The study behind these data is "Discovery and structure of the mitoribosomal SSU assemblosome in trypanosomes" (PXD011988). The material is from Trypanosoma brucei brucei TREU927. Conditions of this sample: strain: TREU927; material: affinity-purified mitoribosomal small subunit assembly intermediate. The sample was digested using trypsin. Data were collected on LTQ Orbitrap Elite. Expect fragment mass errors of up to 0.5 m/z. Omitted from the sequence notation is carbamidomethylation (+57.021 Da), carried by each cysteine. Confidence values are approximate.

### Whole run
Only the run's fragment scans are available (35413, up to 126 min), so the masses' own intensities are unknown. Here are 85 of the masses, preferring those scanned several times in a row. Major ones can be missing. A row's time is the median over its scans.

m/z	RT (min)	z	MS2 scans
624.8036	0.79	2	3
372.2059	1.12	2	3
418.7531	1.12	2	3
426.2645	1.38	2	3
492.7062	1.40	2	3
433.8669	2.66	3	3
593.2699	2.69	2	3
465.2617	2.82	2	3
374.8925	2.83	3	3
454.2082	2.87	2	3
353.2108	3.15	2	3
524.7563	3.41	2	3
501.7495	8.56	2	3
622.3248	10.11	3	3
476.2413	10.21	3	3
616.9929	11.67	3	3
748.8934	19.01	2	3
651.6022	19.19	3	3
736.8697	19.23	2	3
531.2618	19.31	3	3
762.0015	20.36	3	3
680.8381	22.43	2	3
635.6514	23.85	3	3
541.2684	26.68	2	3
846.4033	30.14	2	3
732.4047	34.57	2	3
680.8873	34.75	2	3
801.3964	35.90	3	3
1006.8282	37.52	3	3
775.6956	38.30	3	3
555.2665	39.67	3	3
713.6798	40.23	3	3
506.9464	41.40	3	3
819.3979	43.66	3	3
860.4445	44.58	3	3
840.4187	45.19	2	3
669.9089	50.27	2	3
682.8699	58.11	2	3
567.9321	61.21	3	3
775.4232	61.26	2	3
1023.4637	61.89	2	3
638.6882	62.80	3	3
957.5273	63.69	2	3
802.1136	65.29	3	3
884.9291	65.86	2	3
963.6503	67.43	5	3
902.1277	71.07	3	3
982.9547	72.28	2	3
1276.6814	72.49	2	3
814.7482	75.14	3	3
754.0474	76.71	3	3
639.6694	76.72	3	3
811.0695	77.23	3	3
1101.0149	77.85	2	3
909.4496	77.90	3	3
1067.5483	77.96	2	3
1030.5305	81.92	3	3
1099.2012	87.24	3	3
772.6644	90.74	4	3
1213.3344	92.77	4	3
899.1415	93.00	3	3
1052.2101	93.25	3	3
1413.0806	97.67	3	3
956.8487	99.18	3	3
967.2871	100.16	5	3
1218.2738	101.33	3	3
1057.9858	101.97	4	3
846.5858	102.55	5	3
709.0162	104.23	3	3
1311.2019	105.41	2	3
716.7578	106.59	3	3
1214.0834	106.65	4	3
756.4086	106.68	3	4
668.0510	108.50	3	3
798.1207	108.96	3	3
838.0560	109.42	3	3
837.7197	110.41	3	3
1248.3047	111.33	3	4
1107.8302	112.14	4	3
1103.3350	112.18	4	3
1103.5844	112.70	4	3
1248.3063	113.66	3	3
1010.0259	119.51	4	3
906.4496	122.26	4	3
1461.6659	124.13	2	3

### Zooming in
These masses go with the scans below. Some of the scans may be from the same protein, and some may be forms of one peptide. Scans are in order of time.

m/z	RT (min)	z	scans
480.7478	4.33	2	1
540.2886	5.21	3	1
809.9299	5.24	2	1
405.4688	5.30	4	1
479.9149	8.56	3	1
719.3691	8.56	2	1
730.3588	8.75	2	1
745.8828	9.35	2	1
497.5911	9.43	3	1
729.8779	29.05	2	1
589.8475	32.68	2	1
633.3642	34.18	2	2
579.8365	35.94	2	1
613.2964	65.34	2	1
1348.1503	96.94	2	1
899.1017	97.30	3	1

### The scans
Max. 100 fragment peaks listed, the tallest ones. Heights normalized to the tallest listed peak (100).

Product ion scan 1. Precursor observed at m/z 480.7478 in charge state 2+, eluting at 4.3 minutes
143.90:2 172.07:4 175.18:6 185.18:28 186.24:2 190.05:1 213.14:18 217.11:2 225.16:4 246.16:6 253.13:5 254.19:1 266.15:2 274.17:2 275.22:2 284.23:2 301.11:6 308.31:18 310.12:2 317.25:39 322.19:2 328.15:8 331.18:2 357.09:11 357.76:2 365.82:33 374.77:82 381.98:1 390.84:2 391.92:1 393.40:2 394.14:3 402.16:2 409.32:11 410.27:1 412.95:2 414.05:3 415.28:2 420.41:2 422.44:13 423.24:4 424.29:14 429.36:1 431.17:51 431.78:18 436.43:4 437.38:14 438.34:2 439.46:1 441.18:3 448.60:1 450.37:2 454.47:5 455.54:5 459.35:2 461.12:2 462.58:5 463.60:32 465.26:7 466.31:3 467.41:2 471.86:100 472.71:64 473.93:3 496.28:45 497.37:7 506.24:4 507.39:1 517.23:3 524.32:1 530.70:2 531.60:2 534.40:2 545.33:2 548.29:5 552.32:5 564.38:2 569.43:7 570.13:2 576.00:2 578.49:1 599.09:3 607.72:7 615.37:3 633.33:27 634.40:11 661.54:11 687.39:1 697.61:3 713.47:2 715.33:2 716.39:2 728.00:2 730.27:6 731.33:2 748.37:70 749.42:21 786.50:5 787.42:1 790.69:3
Putative IDs:
1) VLDHSYAR 0.99
Protein: Uncharacterized protein (Tb05.26K5.450, Q57ZV7)
Annotation: 175.18 -> y1; 246.16 -> y2; 409.32 -> y3; 496.28 -> y4; 633.33 -> y5; 317.25 -> y5 2+; 748.37 -> y6; 374.77 -> y6 2+; 431.17 -> y7 2+; 213.14 -> b2; 328.15 -> b3; 465.26 -> b4; 552.32 -> b5; 786.50 -> b7; 615.37 -> y5-H2O; 308.31 -> y5-H2O 2+; 730.27 -> y6-H2O; 422.44 -> y7-H2O 2+; 185.18 -> a2; 471.86 -> precursor-H2O 2+; 410.27 -> y3 M+1; 497.37 -> y4 M+1; 634.40 -> y5 M+1; 749.42 -> y6 M+1; 787.42 -> b7 M+1

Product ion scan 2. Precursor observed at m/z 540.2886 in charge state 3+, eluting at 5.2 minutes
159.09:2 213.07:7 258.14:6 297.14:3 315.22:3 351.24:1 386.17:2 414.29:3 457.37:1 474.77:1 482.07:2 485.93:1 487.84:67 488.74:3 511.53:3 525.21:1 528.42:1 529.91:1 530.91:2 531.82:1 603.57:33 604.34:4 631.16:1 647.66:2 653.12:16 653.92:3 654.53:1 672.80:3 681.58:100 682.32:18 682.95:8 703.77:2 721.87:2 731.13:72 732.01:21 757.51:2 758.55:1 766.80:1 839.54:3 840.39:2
Putative IDs:
1) SAVGVEYRPEQQKK 0.99
Protein: Uncharacterized protein (Tb05.26K5.450, Q57ZV7)
Annotation: 603.57 -> y9 2+; 653.12 -> y10 2+; 681.58 -> y11 2+; 731.13 -> y12 2+; 487.84 -> y12 3+; 511.53 -> y13 3+; 315.22 -> b4; 414.29 -> b5; 297.14 -> b4-H2O

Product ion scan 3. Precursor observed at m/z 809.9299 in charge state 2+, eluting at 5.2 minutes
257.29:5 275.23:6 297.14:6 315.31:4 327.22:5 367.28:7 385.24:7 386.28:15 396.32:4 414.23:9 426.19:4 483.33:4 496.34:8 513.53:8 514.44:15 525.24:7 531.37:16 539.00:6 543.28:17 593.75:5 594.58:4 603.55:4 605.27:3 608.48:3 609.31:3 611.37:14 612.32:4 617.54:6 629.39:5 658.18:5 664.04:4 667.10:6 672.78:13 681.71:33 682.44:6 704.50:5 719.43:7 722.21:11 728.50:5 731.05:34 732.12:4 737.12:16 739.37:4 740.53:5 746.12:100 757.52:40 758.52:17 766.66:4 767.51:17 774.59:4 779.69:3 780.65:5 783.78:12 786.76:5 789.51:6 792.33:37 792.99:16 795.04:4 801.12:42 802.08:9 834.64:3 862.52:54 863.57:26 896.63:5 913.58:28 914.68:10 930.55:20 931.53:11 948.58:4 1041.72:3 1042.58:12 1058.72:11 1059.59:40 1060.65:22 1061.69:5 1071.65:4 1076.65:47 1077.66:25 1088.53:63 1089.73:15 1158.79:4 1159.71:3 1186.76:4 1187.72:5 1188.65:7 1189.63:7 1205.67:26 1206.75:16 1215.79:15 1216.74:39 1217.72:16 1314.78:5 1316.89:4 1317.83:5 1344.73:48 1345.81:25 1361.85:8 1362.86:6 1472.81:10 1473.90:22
Same neutral mass as scan 2, in a different charge state and at about the same time. Recurring here: scan 2's b4, b5, y9 2+, y11 2+ and y12 2+.
Putative IDs:
1) SAVGVEYRPEQQKK 0.99
Protein: Uncharacterized protein (Tb05.26K5.450, Q57ZV7)
Annotation: 275.23 -> y2; 531.37 -> y4; 757.52 -> y6; 913.58 -> y7; 1076.65 -> y8; 539.00 -> y8 2+; 1205.67 -> y9; 603.55 -> y9 2+; 1361.85 -> y11; 681.71 -> y11 2+; 731.05 -> y12 2+; 766.66 -> y13 2+; 315.31 -> b4; 414.23 -> b5; 543.28 -> b6; 862.52 -> b8; 1088.53 -> b10; 1216.74 -> b11; 1344.73 -> b12; 1472.81 -> b13; 737.12 -> b13 2+; 257.29 -> y2-H2O; 385.24 -> y3-H2O; 514.44 -> y4-NH3; 739.37 -> y6-H2O; 740.53 -> y6-NH3; 896.63 -> y7-NH3; 1058.72 -> y8-H2O; 1059.59 -> y8-NH3; 1187.72 -> y9-H2O; 297.14 -> b4-H2O; 396.32 -> b5-H2O; 525.24 -> b6-H2O; 1071.65 -> b10-NH3; 386.28 -> a5 or y3-NH3; 801.12 -> precursor-H2O 2+; 758.52 -> y6 M+1; 863.57 -> b8 M+1; 914.68 -> y7 M+1; 1060.65 -> y8-NH3 M+1; 1077.66 -> y8 M+1; 1206.75 -> y9 M+1; 1217.72 -> b11 M+1; 1345.81 -> b12 M+1; 1362.86 -> y11 M+1

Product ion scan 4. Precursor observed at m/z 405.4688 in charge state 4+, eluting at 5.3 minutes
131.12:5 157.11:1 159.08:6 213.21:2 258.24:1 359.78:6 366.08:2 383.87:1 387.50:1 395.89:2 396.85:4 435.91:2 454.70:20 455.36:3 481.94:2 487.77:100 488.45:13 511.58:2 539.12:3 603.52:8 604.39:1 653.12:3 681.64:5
Same neutral mass as scan 3, at another charge and at about the same time. Shared peaks include that scan's y8 2+, y9 2+ and y11 2+.
Putative IDs:
1) SAVGVEYRPEQQKK 0.90
Protein: Uncharacterized protein (Tb05.26K5.450, Q57ZV7)
Annotation: 539.12 -> y8 2+; 359.78 -> y8 3+; 603.52 -> y9 2+; 653.12 -> y10 2+; 681.64 -> y11 2+; 454.70 -> y11 3+; 487.77 -> y12 3+; 159.08 -> b2; 131.12 -> a2

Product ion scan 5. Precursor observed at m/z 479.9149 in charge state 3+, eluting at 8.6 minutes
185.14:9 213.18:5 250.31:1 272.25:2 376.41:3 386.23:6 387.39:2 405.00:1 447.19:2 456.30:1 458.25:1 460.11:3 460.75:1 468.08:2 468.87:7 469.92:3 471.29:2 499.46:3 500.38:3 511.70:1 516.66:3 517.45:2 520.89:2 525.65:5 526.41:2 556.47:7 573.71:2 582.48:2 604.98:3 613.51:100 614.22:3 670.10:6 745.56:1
Putative IDs:
1) VINAEVVHGDEQK 0.99
Protein: Uncharacterized protein (Tb05.26K5.450, Q57ZV7)
Annotation: 556.47 -> y10 2+; 613.51 -> y11 2+; 670.10 -> y12 2+; 213.18 -> b2; 582.48 -> b11 2+; 386.23 -> y3-H2O; 185.14 -> a2; 387.39 -> y3-H2O M+1

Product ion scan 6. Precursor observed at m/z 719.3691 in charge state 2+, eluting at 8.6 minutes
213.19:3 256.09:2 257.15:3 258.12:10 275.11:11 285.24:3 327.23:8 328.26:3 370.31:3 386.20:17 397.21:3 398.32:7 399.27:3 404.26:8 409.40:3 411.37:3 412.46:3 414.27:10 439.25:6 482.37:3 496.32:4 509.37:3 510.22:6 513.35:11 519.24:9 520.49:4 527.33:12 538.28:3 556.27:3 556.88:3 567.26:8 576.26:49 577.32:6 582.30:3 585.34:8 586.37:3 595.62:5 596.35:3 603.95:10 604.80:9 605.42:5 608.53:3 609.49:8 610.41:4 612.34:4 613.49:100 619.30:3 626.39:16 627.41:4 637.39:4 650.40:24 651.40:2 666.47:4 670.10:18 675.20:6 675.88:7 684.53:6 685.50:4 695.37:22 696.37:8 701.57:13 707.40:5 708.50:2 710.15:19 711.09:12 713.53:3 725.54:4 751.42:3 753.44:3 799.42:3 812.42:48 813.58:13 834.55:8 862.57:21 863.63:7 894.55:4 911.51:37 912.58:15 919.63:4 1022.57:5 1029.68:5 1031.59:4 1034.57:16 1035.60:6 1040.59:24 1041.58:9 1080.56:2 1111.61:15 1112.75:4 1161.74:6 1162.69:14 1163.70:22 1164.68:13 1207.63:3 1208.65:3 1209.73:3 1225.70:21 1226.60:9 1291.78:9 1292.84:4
Same neutral mass as scan 5, at another charge and at about the same time. Shared peaks include scan 5's b2, y10 2+, y11 2+ and y12 2+.
Putative IDs:
1) VINAEVVHGDEQK 0.99
Protein: Uncharacterized protein (Tb05.26K5.450, Q57ZV7)
Annotation: 275.11 -> y2; 404.26 -> y3; 519.24 -> y4; 576.26 -> y5; 812.42 -> y7; 911.51 -> y8; 1040.59 -> y9; 1111.61 -> y10; 556.27 -> y10 2+; 1225.70 -> y11; 613.49 -> y11 2+; 670.10 -> y12 2+; 213.19 -> b2; 327.23 -> b3; 398.32 -> b4; 527.33 -> b5; 626.39 -> b6; 725.54 -> b7; 862.57 -> b8; 919.63 -> b9; 1034.57 -> b10; 1163.70 -> b11; 1291.78 -> b12; 258.12 -> y2-NH3; 386.20 -> y3-H2O; 695.37 -> y6-H2O; 894.55 -> y8-NH3; 1022.57 -> y9-H2O; 1207.63 -> y11-H2O; 509.37 -> b5-H2O; 510.22 -> b5-NH3; 707.40 -> b7-H2O; 370.31 -> a4; 834.55 -> a8; 399.27 -> b4 M+1; 577.32 -> y5 M+1; 627.41 -> b6 M+1; 813.58 -> y7 M+1; 863.63 -> b8 M+1; 912.58 -> y8 M+1; 1035.60 -> b10 M+1; 1041.58 -> y9 M+1; 1112.75 -> y10 M+1; 1164.68 -> b11 M+1; 1226.60 -> y11 M+1; 1292.84 -> b12 M+1

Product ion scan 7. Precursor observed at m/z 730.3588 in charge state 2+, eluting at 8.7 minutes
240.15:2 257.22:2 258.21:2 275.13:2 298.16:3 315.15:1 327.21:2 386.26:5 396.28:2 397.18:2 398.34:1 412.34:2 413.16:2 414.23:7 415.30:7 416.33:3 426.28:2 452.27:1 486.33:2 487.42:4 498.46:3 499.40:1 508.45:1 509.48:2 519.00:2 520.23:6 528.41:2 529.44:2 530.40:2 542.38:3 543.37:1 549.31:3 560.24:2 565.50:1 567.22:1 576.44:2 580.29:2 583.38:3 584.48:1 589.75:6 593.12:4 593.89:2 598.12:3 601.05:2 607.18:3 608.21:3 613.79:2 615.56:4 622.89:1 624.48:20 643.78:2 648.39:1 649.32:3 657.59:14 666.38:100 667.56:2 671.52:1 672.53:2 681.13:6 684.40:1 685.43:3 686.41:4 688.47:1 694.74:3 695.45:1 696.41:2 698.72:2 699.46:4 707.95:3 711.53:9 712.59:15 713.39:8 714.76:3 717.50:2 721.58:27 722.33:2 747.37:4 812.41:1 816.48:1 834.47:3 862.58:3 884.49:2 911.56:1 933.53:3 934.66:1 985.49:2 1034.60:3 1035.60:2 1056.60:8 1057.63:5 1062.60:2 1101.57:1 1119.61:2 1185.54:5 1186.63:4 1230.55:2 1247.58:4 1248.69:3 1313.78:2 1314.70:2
Relative to scan 6, this peptide measures about 21.98 Da heavier. The peaks in common include scan 6's y2. Moved by the same mass: that scan's b5 to 549.31, b7 to 747.37, b8 to 884.49, b10 to 1056.60, b11 to 1185.54.
Putative IDs:
1) VINAEVVHGDEQK with a sodium ion in place of a proton (+21.982 Da) (unlocalised) 0.90
Protein: Uncharacterized protein (Tb05.26K5.450, Q57ZV7)
Annotation: 275.13 -> y2; 1247.58 -> y11; 624.48 -> y11 2+; 549.31 -> b5; 747.37 -> b7; 884.49 -> b8; 1056.60 -> b10; 1185.54 -> b11; 657.59 -> b12 2+; 386.26 -> y3-H2O; 721.58 -> precursor-H2O 2+; 1057.63 -> b10 M+1; 1186.63 -> b11 M+1; 1248.69 -> y11 M+1

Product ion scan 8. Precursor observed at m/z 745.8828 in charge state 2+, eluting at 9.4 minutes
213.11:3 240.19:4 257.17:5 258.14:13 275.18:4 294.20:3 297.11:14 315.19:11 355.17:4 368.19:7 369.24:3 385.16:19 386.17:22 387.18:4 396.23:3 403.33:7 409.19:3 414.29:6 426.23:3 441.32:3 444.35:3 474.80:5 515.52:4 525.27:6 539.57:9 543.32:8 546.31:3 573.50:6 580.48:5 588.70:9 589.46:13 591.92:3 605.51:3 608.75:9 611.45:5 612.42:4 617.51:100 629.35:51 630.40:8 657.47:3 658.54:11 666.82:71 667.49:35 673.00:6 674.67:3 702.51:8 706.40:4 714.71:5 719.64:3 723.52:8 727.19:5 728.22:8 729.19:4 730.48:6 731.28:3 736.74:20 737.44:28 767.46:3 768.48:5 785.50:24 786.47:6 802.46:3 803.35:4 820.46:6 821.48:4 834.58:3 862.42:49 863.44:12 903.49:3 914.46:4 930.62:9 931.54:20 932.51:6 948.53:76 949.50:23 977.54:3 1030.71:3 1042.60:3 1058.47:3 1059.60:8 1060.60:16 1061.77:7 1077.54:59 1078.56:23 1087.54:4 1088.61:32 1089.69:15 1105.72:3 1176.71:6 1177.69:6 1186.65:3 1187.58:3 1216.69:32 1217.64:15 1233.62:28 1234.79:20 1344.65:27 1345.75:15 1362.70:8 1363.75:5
Compared with scan 2, the neutral mass is about 128.09 Da lighter. Recurring here: that scan's b4 and b5. Moved by the same mass, divided by the ion's charge: that scan's y9 2+ to 539.57 (y8 2+ here), y11 2+ to 617.51 (y10 2+ here), y12 2+ to 666.82 (y11 2+ here).
Putative IDs:
1) SAVGVEYRPEQQK 0.99
Protein: Uncharacterized protein (Tb05.26K5.450, Q57ZV7)
Annotation: 275.18 -> y2; 403.33 -> y3; 629.35 -> y5; 785.50 -> y6; 948.53 -> y7; 474.80 -> y7 2+; 1077.54 -> y8; 539.57 -> y8 2+; 1176.71 -> y9; 1233.62 -> y10; 617.51 -> y10 2+; 666.82 -> y11 2+; 258.14 -> b3; 315.19 -> b4; 414.29 -> b5; 543.32 -> b6; 706.40 -> b7; 862.42 -> b8; 1088.61 -> b10; 1216.69 -> b11; 1344.65 -> b12; 257.17 -> y2-H2O; 385.16 -> y3-H2O; 767.46 -> y6-H2O; 768.48 -> y6-NH3; 1059.60 -> y8-H2O; 240.19 -> b3-H2O; 297.11 -> b4-H2O; 396.23 -> b5-H2O; 525.27 -> b6-H2O; 386.17 -> a5 or y3-NH3; 931.54 -> a9 or y7-NH3; 1060.60 -> a10 or y8-NH3; 736.74 -> precursor-H2O 2+; 630.40 -> y5 M+1; 786.47 -> y6 M+1; 863.44 -> b8 M+1; 949.50 -> y7 M+1; 1078.56 -> y8 M+1; 1089.69 -> b10 M+1; 1217.64 -> b11 M+1; 1234.79 -> y10 M+1; 1345.75 -> b12 M+1

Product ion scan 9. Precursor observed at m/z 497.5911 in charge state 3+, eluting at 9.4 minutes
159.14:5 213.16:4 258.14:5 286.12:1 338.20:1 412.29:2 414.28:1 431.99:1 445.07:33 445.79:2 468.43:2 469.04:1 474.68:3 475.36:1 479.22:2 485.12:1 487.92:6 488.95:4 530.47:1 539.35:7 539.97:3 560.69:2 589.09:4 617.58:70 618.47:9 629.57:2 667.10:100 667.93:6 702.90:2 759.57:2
The same neutral mass as scan 8, in a different charge state and at about the same time. The peaks in common include that scan's y7 2+, y8 2+, y10 2+ and y11 2+.
Putative IDs:
1) SAVGVEYRPEQQK 0.99
Protein: Uncharacterized protein (Tb05.26K5.450, Q57ZV7)
Annotation: 474.68 -> y7 2+; 539.35 -> y8 2+; 589.09 -> y9 2+; 617.58 -> y10 2+; 667.10 -> y11 2+; 445.07 -> y11 3+; 159.14 -> b2

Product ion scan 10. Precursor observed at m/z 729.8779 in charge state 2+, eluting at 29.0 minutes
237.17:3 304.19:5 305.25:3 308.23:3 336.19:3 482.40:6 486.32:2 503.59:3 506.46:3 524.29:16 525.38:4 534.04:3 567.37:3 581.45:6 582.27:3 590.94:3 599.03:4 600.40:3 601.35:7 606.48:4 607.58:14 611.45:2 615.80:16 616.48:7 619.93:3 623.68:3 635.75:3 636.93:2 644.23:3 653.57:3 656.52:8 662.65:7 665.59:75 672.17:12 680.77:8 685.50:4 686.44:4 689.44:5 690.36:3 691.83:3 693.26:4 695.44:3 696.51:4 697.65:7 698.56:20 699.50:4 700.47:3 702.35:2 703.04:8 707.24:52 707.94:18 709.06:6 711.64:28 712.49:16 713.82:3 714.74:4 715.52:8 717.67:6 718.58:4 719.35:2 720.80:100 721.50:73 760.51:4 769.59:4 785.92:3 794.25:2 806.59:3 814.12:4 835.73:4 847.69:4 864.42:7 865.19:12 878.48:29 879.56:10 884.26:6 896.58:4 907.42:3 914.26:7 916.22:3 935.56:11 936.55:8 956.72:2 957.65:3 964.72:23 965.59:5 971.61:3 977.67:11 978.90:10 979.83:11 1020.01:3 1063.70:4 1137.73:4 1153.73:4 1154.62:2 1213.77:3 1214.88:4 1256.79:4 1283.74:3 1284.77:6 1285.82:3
Putative IDs:
1) EVPRVPQEMAFR 0.99
Protein: Uncharacterized protein (Tb05.26K5.450, Q57ZV7)
Annotation: 524.29 -> y4; 878.48 -> y7; 977.67 -> y8; 615.80 -> y10 2+; 665.59 -> y11 2+; 482.40 -> b4; 581.45 -> b5; 806.59 -> b7; 935.56 -> b8; 1137.73 -> b10; 1284.77 -> b11; 304.19 -> y2-H2O; 308.23 -> b3-H2O; 720.80 -> precursor-H2O 2+; 525.38 -> y4 M+1; 582.27 -> b5 M+1; 879.56 -> y7 M+1; 936.55 -> b8 M+1; 1285.82 -> b11 M+1

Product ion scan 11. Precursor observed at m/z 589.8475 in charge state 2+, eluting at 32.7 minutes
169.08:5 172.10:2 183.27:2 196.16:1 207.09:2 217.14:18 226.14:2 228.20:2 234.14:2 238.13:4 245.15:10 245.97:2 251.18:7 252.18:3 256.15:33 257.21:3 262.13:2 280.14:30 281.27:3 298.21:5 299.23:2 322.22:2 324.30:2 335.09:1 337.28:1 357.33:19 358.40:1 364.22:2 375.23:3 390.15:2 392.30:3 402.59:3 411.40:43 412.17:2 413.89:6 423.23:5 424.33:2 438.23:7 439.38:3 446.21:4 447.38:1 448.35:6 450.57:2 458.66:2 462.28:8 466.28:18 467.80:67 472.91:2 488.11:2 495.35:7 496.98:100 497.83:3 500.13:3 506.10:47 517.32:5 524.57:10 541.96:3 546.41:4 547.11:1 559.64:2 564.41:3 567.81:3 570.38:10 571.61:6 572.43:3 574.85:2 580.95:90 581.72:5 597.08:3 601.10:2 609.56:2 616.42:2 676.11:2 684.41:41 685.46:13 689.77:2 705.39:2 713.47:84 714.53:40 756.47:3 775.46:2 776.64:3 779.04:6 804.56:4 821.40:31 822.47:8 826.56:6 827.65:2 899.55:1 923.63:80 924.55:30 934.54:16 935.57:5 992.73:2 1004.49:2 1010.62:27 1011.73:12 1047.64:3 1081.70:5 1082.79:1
Putative IDs:
1) PASPLPVAALSR 0.99
Protein: Uncharacterized protein (Tb05.26K5.450, Q57ZV7)
Annotation: 262.13 -> y2; 375.23 -> y3; 446.21 -> y4; 517.32 -> y5; 713.47 -> y7; 826.56 -> y8; 413.89 -> y8 2+; 923.63 -> y9; 462.28 -> y9 2+; 1010.62 -> y10; 506.10 -> y10 2+; 1081.70 -> y11; 169.08 -> b2; 256.15 -> b3; 466.28 -> b5; 804.56 -> b9; 245.15 -> y2-NH3; 238.13 -> b3-H2O; 448.35 -> b5-H2O; 438.23 -> a5; 357.33 -> y7 2+ or y3-H2O; 580.95 -> precursor-H2O 2+; 447.38 -> y4 M+1; 714.53 -> y7 M+1; 827.65 -> y8 M+1; 924.55 -> y9 M+1; 1011.73 -> y10 M+1; 1082.79 -> y11 M+1

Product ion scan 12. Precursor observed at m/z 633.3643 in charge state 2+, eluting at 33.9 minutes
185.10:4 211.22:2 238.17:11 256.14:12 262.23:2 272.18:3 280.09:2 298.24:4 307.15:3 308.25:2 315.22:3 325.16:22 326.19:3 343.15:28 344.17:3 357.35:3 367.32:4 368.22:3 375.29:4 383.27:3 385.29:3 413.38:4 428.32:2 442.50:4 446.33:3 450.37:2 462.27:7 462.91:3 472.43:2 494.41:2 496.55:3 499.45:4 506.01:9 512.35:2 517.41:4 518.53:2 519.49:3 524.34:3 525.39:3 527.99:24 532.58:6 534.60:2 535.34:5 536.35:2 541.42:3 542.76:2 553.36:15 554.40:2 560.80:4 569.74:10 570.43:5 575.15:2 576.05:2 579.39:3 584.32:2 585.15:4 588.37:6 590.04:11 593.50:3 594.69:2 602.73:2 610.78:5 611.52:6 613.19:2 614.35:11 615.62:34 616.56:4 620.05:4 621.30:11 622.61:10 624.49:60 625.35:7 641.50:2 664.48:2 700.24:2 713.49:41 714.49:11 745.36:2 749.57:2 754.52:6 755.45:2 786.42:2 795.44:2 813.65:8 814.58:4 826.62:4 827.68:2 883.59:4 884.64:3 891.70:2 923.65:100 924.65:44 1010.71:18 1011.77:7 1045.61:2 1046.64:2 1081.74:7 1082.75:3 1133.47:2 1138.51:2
Compared with scan 11, this peptide measures about 87.03 Da heavier. The peaks in common include that scan's y4, y5, y7, y8, y9, y10, y10 2+ and y11. Moved by the same mass: that scan's b2 to 256.14 (b3 here), b3 to 343.15 (b4 here), b5 to 553.36 (b6 here).
Putative IDs:
1) SPASPLPVAALSR 0.99
Protein: Uncharacterized protein (Tb05.26K5.450, Q57ZV7)
Annotation: 262.23 -> y2; 375.29 -> y3; 446.33 -> y4; 517.41 -> y5; 713.49 -> y7; 826.62 -> y8; 923.65 -> y9; 1010.71 -> y10; 506.01 -> y10 2+; 1081.74 -> y11; 541.42 -> y11 2+; 590.04 -> y12 2+; 185.10 -> b2; 256.14 -> b3; 343.15 -> b4; 553.36 -> b6; 749.57 -> b8; 428.32 -> y4-H2O; 499.45 -> y5-H2O; 238.17 -> b3-H2O; 325.16 -> b4-H2O; 535.34 -> b6-H2O; 315.22 -> a4; 525.39 -> a6; 624.49 -> precursor-H2O 2+; 536.35 -> b6-H2O M+1; 554.40 -> b6 M+1; 714.49 -> y7 M+1; 827.68 -> y8 M+1; 924.65 -> y9 M+1; 1011.77 -> y10 M+1; 1082.75 -> y11 M+1

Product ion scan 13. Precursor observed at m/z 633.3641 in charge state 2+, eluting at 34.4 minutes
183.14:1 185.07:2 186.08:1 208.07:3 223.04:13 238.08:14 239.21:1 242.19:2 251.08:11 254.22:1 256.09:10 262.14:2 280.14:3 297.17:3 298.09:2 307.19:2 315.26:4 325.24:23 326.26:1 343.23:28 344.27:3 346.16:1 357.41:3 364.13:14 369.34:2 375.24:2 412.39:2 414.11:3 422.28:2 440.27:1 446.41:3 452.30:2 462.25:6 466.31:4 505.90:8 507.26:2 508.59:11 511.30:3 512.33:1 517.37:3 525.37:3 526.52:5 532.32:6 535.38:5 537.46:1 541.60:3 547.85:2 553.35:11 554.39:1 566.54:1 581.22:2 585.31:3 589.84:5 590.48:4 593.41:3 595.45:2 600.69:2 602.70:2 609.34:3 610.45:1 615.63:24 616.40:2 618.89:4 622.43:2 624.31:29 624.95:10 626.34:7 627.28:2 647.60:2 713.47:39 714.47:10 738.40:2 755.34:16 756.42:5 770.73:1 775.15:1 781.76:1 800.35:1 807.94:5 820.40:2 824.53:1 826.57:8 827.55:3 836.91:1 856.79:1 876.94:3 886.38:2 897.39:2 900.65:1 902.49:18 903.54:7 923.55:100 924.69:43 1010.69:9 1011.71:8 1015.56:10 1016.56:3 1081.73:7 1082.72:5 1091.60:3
The same precursor as scan 12. Recurring here: that scan's y4, y5, y7, y8, y9, y10, y10 2+ and y11.
Putative IDs:
1) SPASPLPVAALSR 0.99
Protein: Uncharacterized protein (Tb05.26K5.450, Q57ZV7)
Annotation: 262.14 -> y2; 446.41 -> y4; 517.37 -> y5; 713.47 -> y7; 826.57 -> y8; 923.55 -> y9; 1010.69 -> y10; 505.90 -> y10 2+; 1081.73 -> y11; 185.07 -> b2; 256.09 -> b3; 343.23 -> b4; 553.35 -> b6; 1091.60 -> b12; 238.08 -> b3-H2O; 325.24 -> b4-H2O; 535.38 -> b6-H2O; 315.26 -> a4; 525.37 -> a6; 622.43 -> a7; 624.31 -> precursor-H2O 2+; 554.39 -> b6 M+1; 714.47 -> y7 M+1; 827.55 -> y8 M+1; 924.69 -> y9 M+1; 1082.72 -> y11 M+1

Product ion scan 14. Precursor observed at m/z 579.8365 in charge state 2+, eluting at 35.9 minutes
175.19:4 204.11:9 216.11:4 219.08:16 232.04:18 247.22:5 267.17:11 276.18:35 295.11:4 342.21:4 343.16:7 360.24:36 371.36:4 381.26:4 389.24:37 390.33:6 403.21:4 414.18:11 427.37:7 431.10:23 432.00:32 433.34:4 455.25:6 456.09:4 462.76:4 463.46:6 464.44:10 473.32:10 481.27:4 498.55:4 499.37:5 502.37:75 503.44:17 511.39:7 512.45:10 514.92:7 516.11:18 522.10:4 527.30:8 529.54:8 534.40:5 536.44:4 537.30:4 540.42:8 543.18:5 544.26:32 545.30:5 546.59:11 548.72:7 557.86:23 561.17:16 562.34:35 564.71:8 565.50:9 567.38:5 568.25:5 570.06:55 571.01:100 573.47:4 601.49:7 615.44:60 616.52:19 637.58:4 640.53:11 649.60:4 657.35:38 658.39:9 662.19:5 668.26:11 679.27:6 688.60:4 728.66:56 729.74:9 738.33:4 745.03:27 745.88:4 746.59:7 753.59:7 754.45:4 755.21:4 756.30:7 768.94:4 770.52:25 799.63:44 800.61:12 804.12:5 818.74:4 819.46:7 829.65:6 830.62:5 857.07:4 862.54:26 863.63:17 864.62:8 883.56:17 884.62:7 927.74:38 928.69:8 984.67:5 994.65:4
Putative IDs:
1) CAQALILITR 0.99
Protein: Uncharacterized protein (Tb05.26K5.450, Q57ZV7)
Annotation: 175.19 -> y1; 276.18 -> y2; 389.24 -> y3; 502.37 -> y4; 615.44 -> y5; 728.66 -> y6; 799.63 -> y7; 927.74 -> y8; 464.44 -> y8 2+; 232.04 -> b2; 360.24 -> b3; 431.10 -> b4; 544.26 -> b5; 657.35 -> b6; 770.52 -> b7; 883.56 -> b8; 984.67 -> b9; 371.36 -> y3-H2O; 342.21 -> b3-H2O; 343.16 -> b3-NH3; 414.18 -> b4-NH3; 527.30 -> b5-NH3; 204.11 -> a2; 403.21 -> a4; 571.01 -> precursor-H2O 2+; 390.33 -> y3 M+1; 503.44 -> y4 M+1; 545.30 -> b5 M+1; 616.52 -> y5 M+1; 658.39 -> b6 M+1; 729.74 -> y6 M+1; 800.61 -> y7 M+1; 884.62 -> b8 M+1; 928.69 -> y8 M+1

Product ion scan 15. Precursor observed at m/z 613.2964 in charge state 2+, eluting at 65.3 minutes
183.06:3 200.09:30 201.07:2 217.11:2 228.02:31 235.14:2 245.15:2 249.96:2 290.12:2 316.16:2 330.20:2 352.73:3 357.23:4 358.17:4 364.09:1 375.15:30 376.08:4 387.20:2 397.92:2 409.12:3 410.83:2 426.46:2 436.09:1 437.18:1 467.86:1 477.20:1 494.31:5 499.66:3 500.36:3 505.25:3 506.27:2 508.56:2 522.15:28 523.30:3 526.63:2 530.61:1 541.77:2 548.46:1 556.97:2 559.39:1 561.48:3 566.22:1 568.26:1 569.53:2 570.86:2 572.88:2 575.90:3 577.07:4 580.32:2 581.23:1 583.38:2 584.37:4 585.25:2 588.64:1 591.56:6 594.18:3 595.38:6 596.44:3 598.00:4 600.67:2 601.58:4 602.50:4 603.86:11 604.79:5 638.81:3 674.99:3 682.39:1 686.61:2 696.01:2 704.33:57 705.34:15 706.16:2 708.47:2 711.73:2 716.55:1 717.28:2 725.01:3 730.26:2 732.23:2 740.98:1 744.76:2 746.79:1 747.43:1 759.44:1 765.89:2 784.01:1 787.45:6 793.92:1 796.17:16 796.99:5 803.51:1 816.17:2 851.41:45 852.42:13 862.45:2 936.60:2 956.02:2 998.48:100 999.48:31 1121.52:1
Putative IDs:
1) NIFFPMWDR 0.95
Protein: Uncharacterized protein (Tb05.26K5.450, Q57ZV7)
Annotation: 704.33 -> y5; 352.73 -> y5 2+; 851.41 -> y6; 998.48 -> y7; 228.02 -> b2; 375.15 -> b3; 522.15 -> b4; 357.23 -> b3-H2O; 505.25 -> b4-NH3; 200.09 -> a2; 494.31 -> a4; 376.08 -> b3 M+1; 523.30 -> b4 M+1; 705.34 -> y5 M+1; 852.42 -> y6 M+1; 999.48 -> y7 M+1

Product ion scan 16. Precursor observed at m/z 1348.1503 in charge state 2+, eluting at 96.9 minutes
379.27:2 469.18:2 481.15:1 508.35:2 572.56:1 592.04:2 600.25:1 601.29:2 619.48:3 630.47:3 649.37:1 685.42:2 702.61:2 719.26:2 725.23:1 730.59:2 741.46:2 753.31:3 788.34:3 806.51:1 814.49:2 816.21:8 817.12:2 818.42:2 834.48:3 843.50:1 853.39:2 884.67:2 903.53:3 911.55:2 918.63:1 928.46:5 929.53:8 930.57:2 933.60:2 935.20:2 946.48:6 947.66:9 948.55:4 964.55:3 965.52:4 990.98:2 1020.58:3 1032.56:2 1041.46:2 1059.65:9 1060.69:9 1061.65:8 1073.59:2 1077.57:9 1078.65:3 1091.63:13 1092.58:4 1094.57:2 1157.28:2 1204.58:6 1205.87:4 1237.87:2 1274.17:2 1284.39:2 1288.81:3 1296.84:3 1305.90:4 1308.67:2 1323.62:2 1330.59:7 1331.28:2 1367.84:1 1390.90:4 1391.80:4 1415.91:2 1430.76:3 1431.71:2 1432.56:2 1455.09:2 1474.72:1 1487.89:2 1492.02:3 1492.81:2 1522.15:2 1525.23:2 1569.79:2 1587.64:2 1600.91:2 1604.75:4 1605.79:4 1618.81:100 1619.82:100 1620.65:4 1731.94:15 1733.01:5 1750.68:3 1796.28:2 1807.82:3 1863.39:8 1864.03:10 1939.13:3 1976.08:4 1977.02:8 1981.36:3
Putative IDs:
1) LMMNTELMLPMWIASNAEGAMAAAK 0.90
Protein: Uncharacterized protein (Tb05.26K5.450, Q57ZV7)
Annotation: 619.48 -> y7; 933.60 -> y10; 1020.58 -> y11; 1091.63 -> y12; 1204.58 -> y13; 1390.90 -> y14; 1618.81 -> y16; 1731.94 -> y17; 1976.08 -> y19; 964.55 -> b8; 1077.57 -> b9; 1604.75 -> b13; 1073.59 -> y12-H2O; 946.48 -> b8-H2O; 947.66 -> b8-NH3; 1059.65 -> b9-H2O; 1060.69 -> b9-NH3; 1288.81 -> b11-NH3; 948.55 -> b8-NH3 M+1; 1078.65 -> b9 M+1; 1092.58 -> y12 M+1; 1391.80 -> y14 M+1; 1605.79 -> b13 M+1; 1619.82 -> y16 M+1; 1733.01 -> y17 M+1

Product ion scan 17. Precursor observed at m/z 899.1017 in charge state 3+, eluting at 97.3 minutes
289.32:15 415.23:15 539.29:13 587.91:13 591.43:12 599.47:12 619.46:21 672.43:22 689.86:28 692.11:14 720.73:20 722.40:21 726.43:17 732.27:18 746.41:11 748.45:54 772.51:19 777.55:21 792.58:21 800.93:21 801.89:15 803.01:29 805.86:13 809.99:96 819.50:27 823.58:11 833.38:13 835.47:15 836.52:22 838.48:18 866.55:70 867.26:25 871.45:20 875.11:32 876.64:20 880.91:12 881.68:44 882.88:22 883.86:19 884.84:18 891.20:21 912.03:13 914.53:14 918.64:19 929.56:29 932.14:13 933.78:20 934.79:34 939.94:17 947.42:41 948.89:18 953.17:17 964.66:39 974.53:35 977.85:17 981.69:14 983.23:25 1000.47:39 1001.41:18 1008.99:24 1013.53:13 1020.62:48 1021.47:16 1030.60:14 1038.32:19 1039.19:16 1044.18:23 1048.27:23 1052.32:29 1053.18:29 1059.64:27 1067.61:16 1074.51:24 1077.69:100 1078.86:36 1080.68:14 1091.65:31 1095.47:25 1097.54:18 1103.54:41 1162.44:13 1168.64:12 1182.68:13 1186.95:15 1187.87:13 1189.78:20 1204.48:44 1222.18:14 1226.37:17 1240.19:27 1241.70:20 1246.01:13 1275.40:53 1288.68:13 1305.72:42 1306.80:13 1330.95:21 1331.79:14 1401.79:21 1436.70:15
Same neutral mass as scan 16, in a different charge state and at about the same time. The peaks in common include scan 16's b8, b9, y7, y11 and y12.
Putative IDs:
1) LMMNTELMLPMWIASNAEGAMAAAK 0.90
Protein: Uncharacterized protein (Tb05.26K5.450, Q57ZV7)
Annotation: 289.32 -> y3; 619.46 -> y7; 748.45 -> y8; 819.50 -> y9; 1020.62 -> y11; 1091.65 -> y12; 809.99 -> y16 2+; 866.55 -> y17 2+; 932.14 -> y18 2+; 1053.18 -> y20 2+; 1226.37 -> y23 2+; 591.43 -> b5; 964.66 -> b8; 1077.69 -> b9; 1305.72 -> b11; 746.41 -> b12 2+; 803.01 -> b13 2+; 838.48 -> b14 2+; 974.53 -> b17 2+; 1067.61 -> b19 2+; 1168.64 -> b21 2+; 1204.48 -> b22 2+; 1275.40 -> b24 2+; 1059.64 -> b9-H2O; 1288.68 -> b11-NH3; 1021.47 -> y11 M+1; 1078.86 -> b9 M+1; 1306.80 -> b11 M+1

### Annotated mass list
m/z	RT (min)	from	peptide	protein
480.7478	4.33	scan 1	VLDHSYAR	Tb05.26K5.450
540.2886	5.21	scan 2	SAVGVEYRPEQQKK	Tb05.26K5.450
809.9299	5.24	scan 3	SAVGVEYRPEQQKK	Tb05.26K5.450
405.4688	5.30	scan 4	SAVGVEYRPEQQKK	Tb05.26K5.450
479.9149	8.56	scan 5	VINAEVVHGDEQK	Tb05.26K5.450
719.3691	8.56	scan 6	VINAEVVHGDEQK	Tb05.26K5.450
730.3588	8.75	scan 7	VINAEVVHGDEQK, carrying a sodium ion in place of a proton (+21.982 Da) at an undetermined site	Tb05.26K5.450
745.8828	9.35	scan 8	SAVGVEYRPEQQK	Tb05.26K5.450
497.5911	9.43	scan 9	SAVGVEYRPEQQK	Tb05.26K5.450
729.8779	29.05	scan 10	EVPRVPQEMAFR	Tb05.26K5.450
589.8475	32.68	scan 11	PASPLPVAALSR	Tb05.26K5.450
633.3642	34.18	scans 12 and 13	SPASPLPVAALSR	Tb05.26K5.450
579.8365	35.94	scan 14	CAQALILITR	Tb05.26K5.450
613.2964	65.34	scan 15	NIFFPMWDR	Tb05.26K5.450
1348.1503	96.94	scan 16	LMMNTELMLPMWIASNAEGAMAAAK	Tb05.26K5.450
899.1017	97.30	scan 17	LMMNTELMLPMWIASNAEGAMAAAK	Tb05.26K5.450

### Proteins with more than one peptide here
- Scans 1, 2, 3, 4, 5, 6, 7, 8, 9, 10, 11, 12, 13, 14, 15, 16 and 17: 10 peptides of Uncharacterized protein (Tb05.26K5.450, Q57ZV7). These scans cover residues 2-14, 34-68, 81-111 and 125-149 of its 177 residues.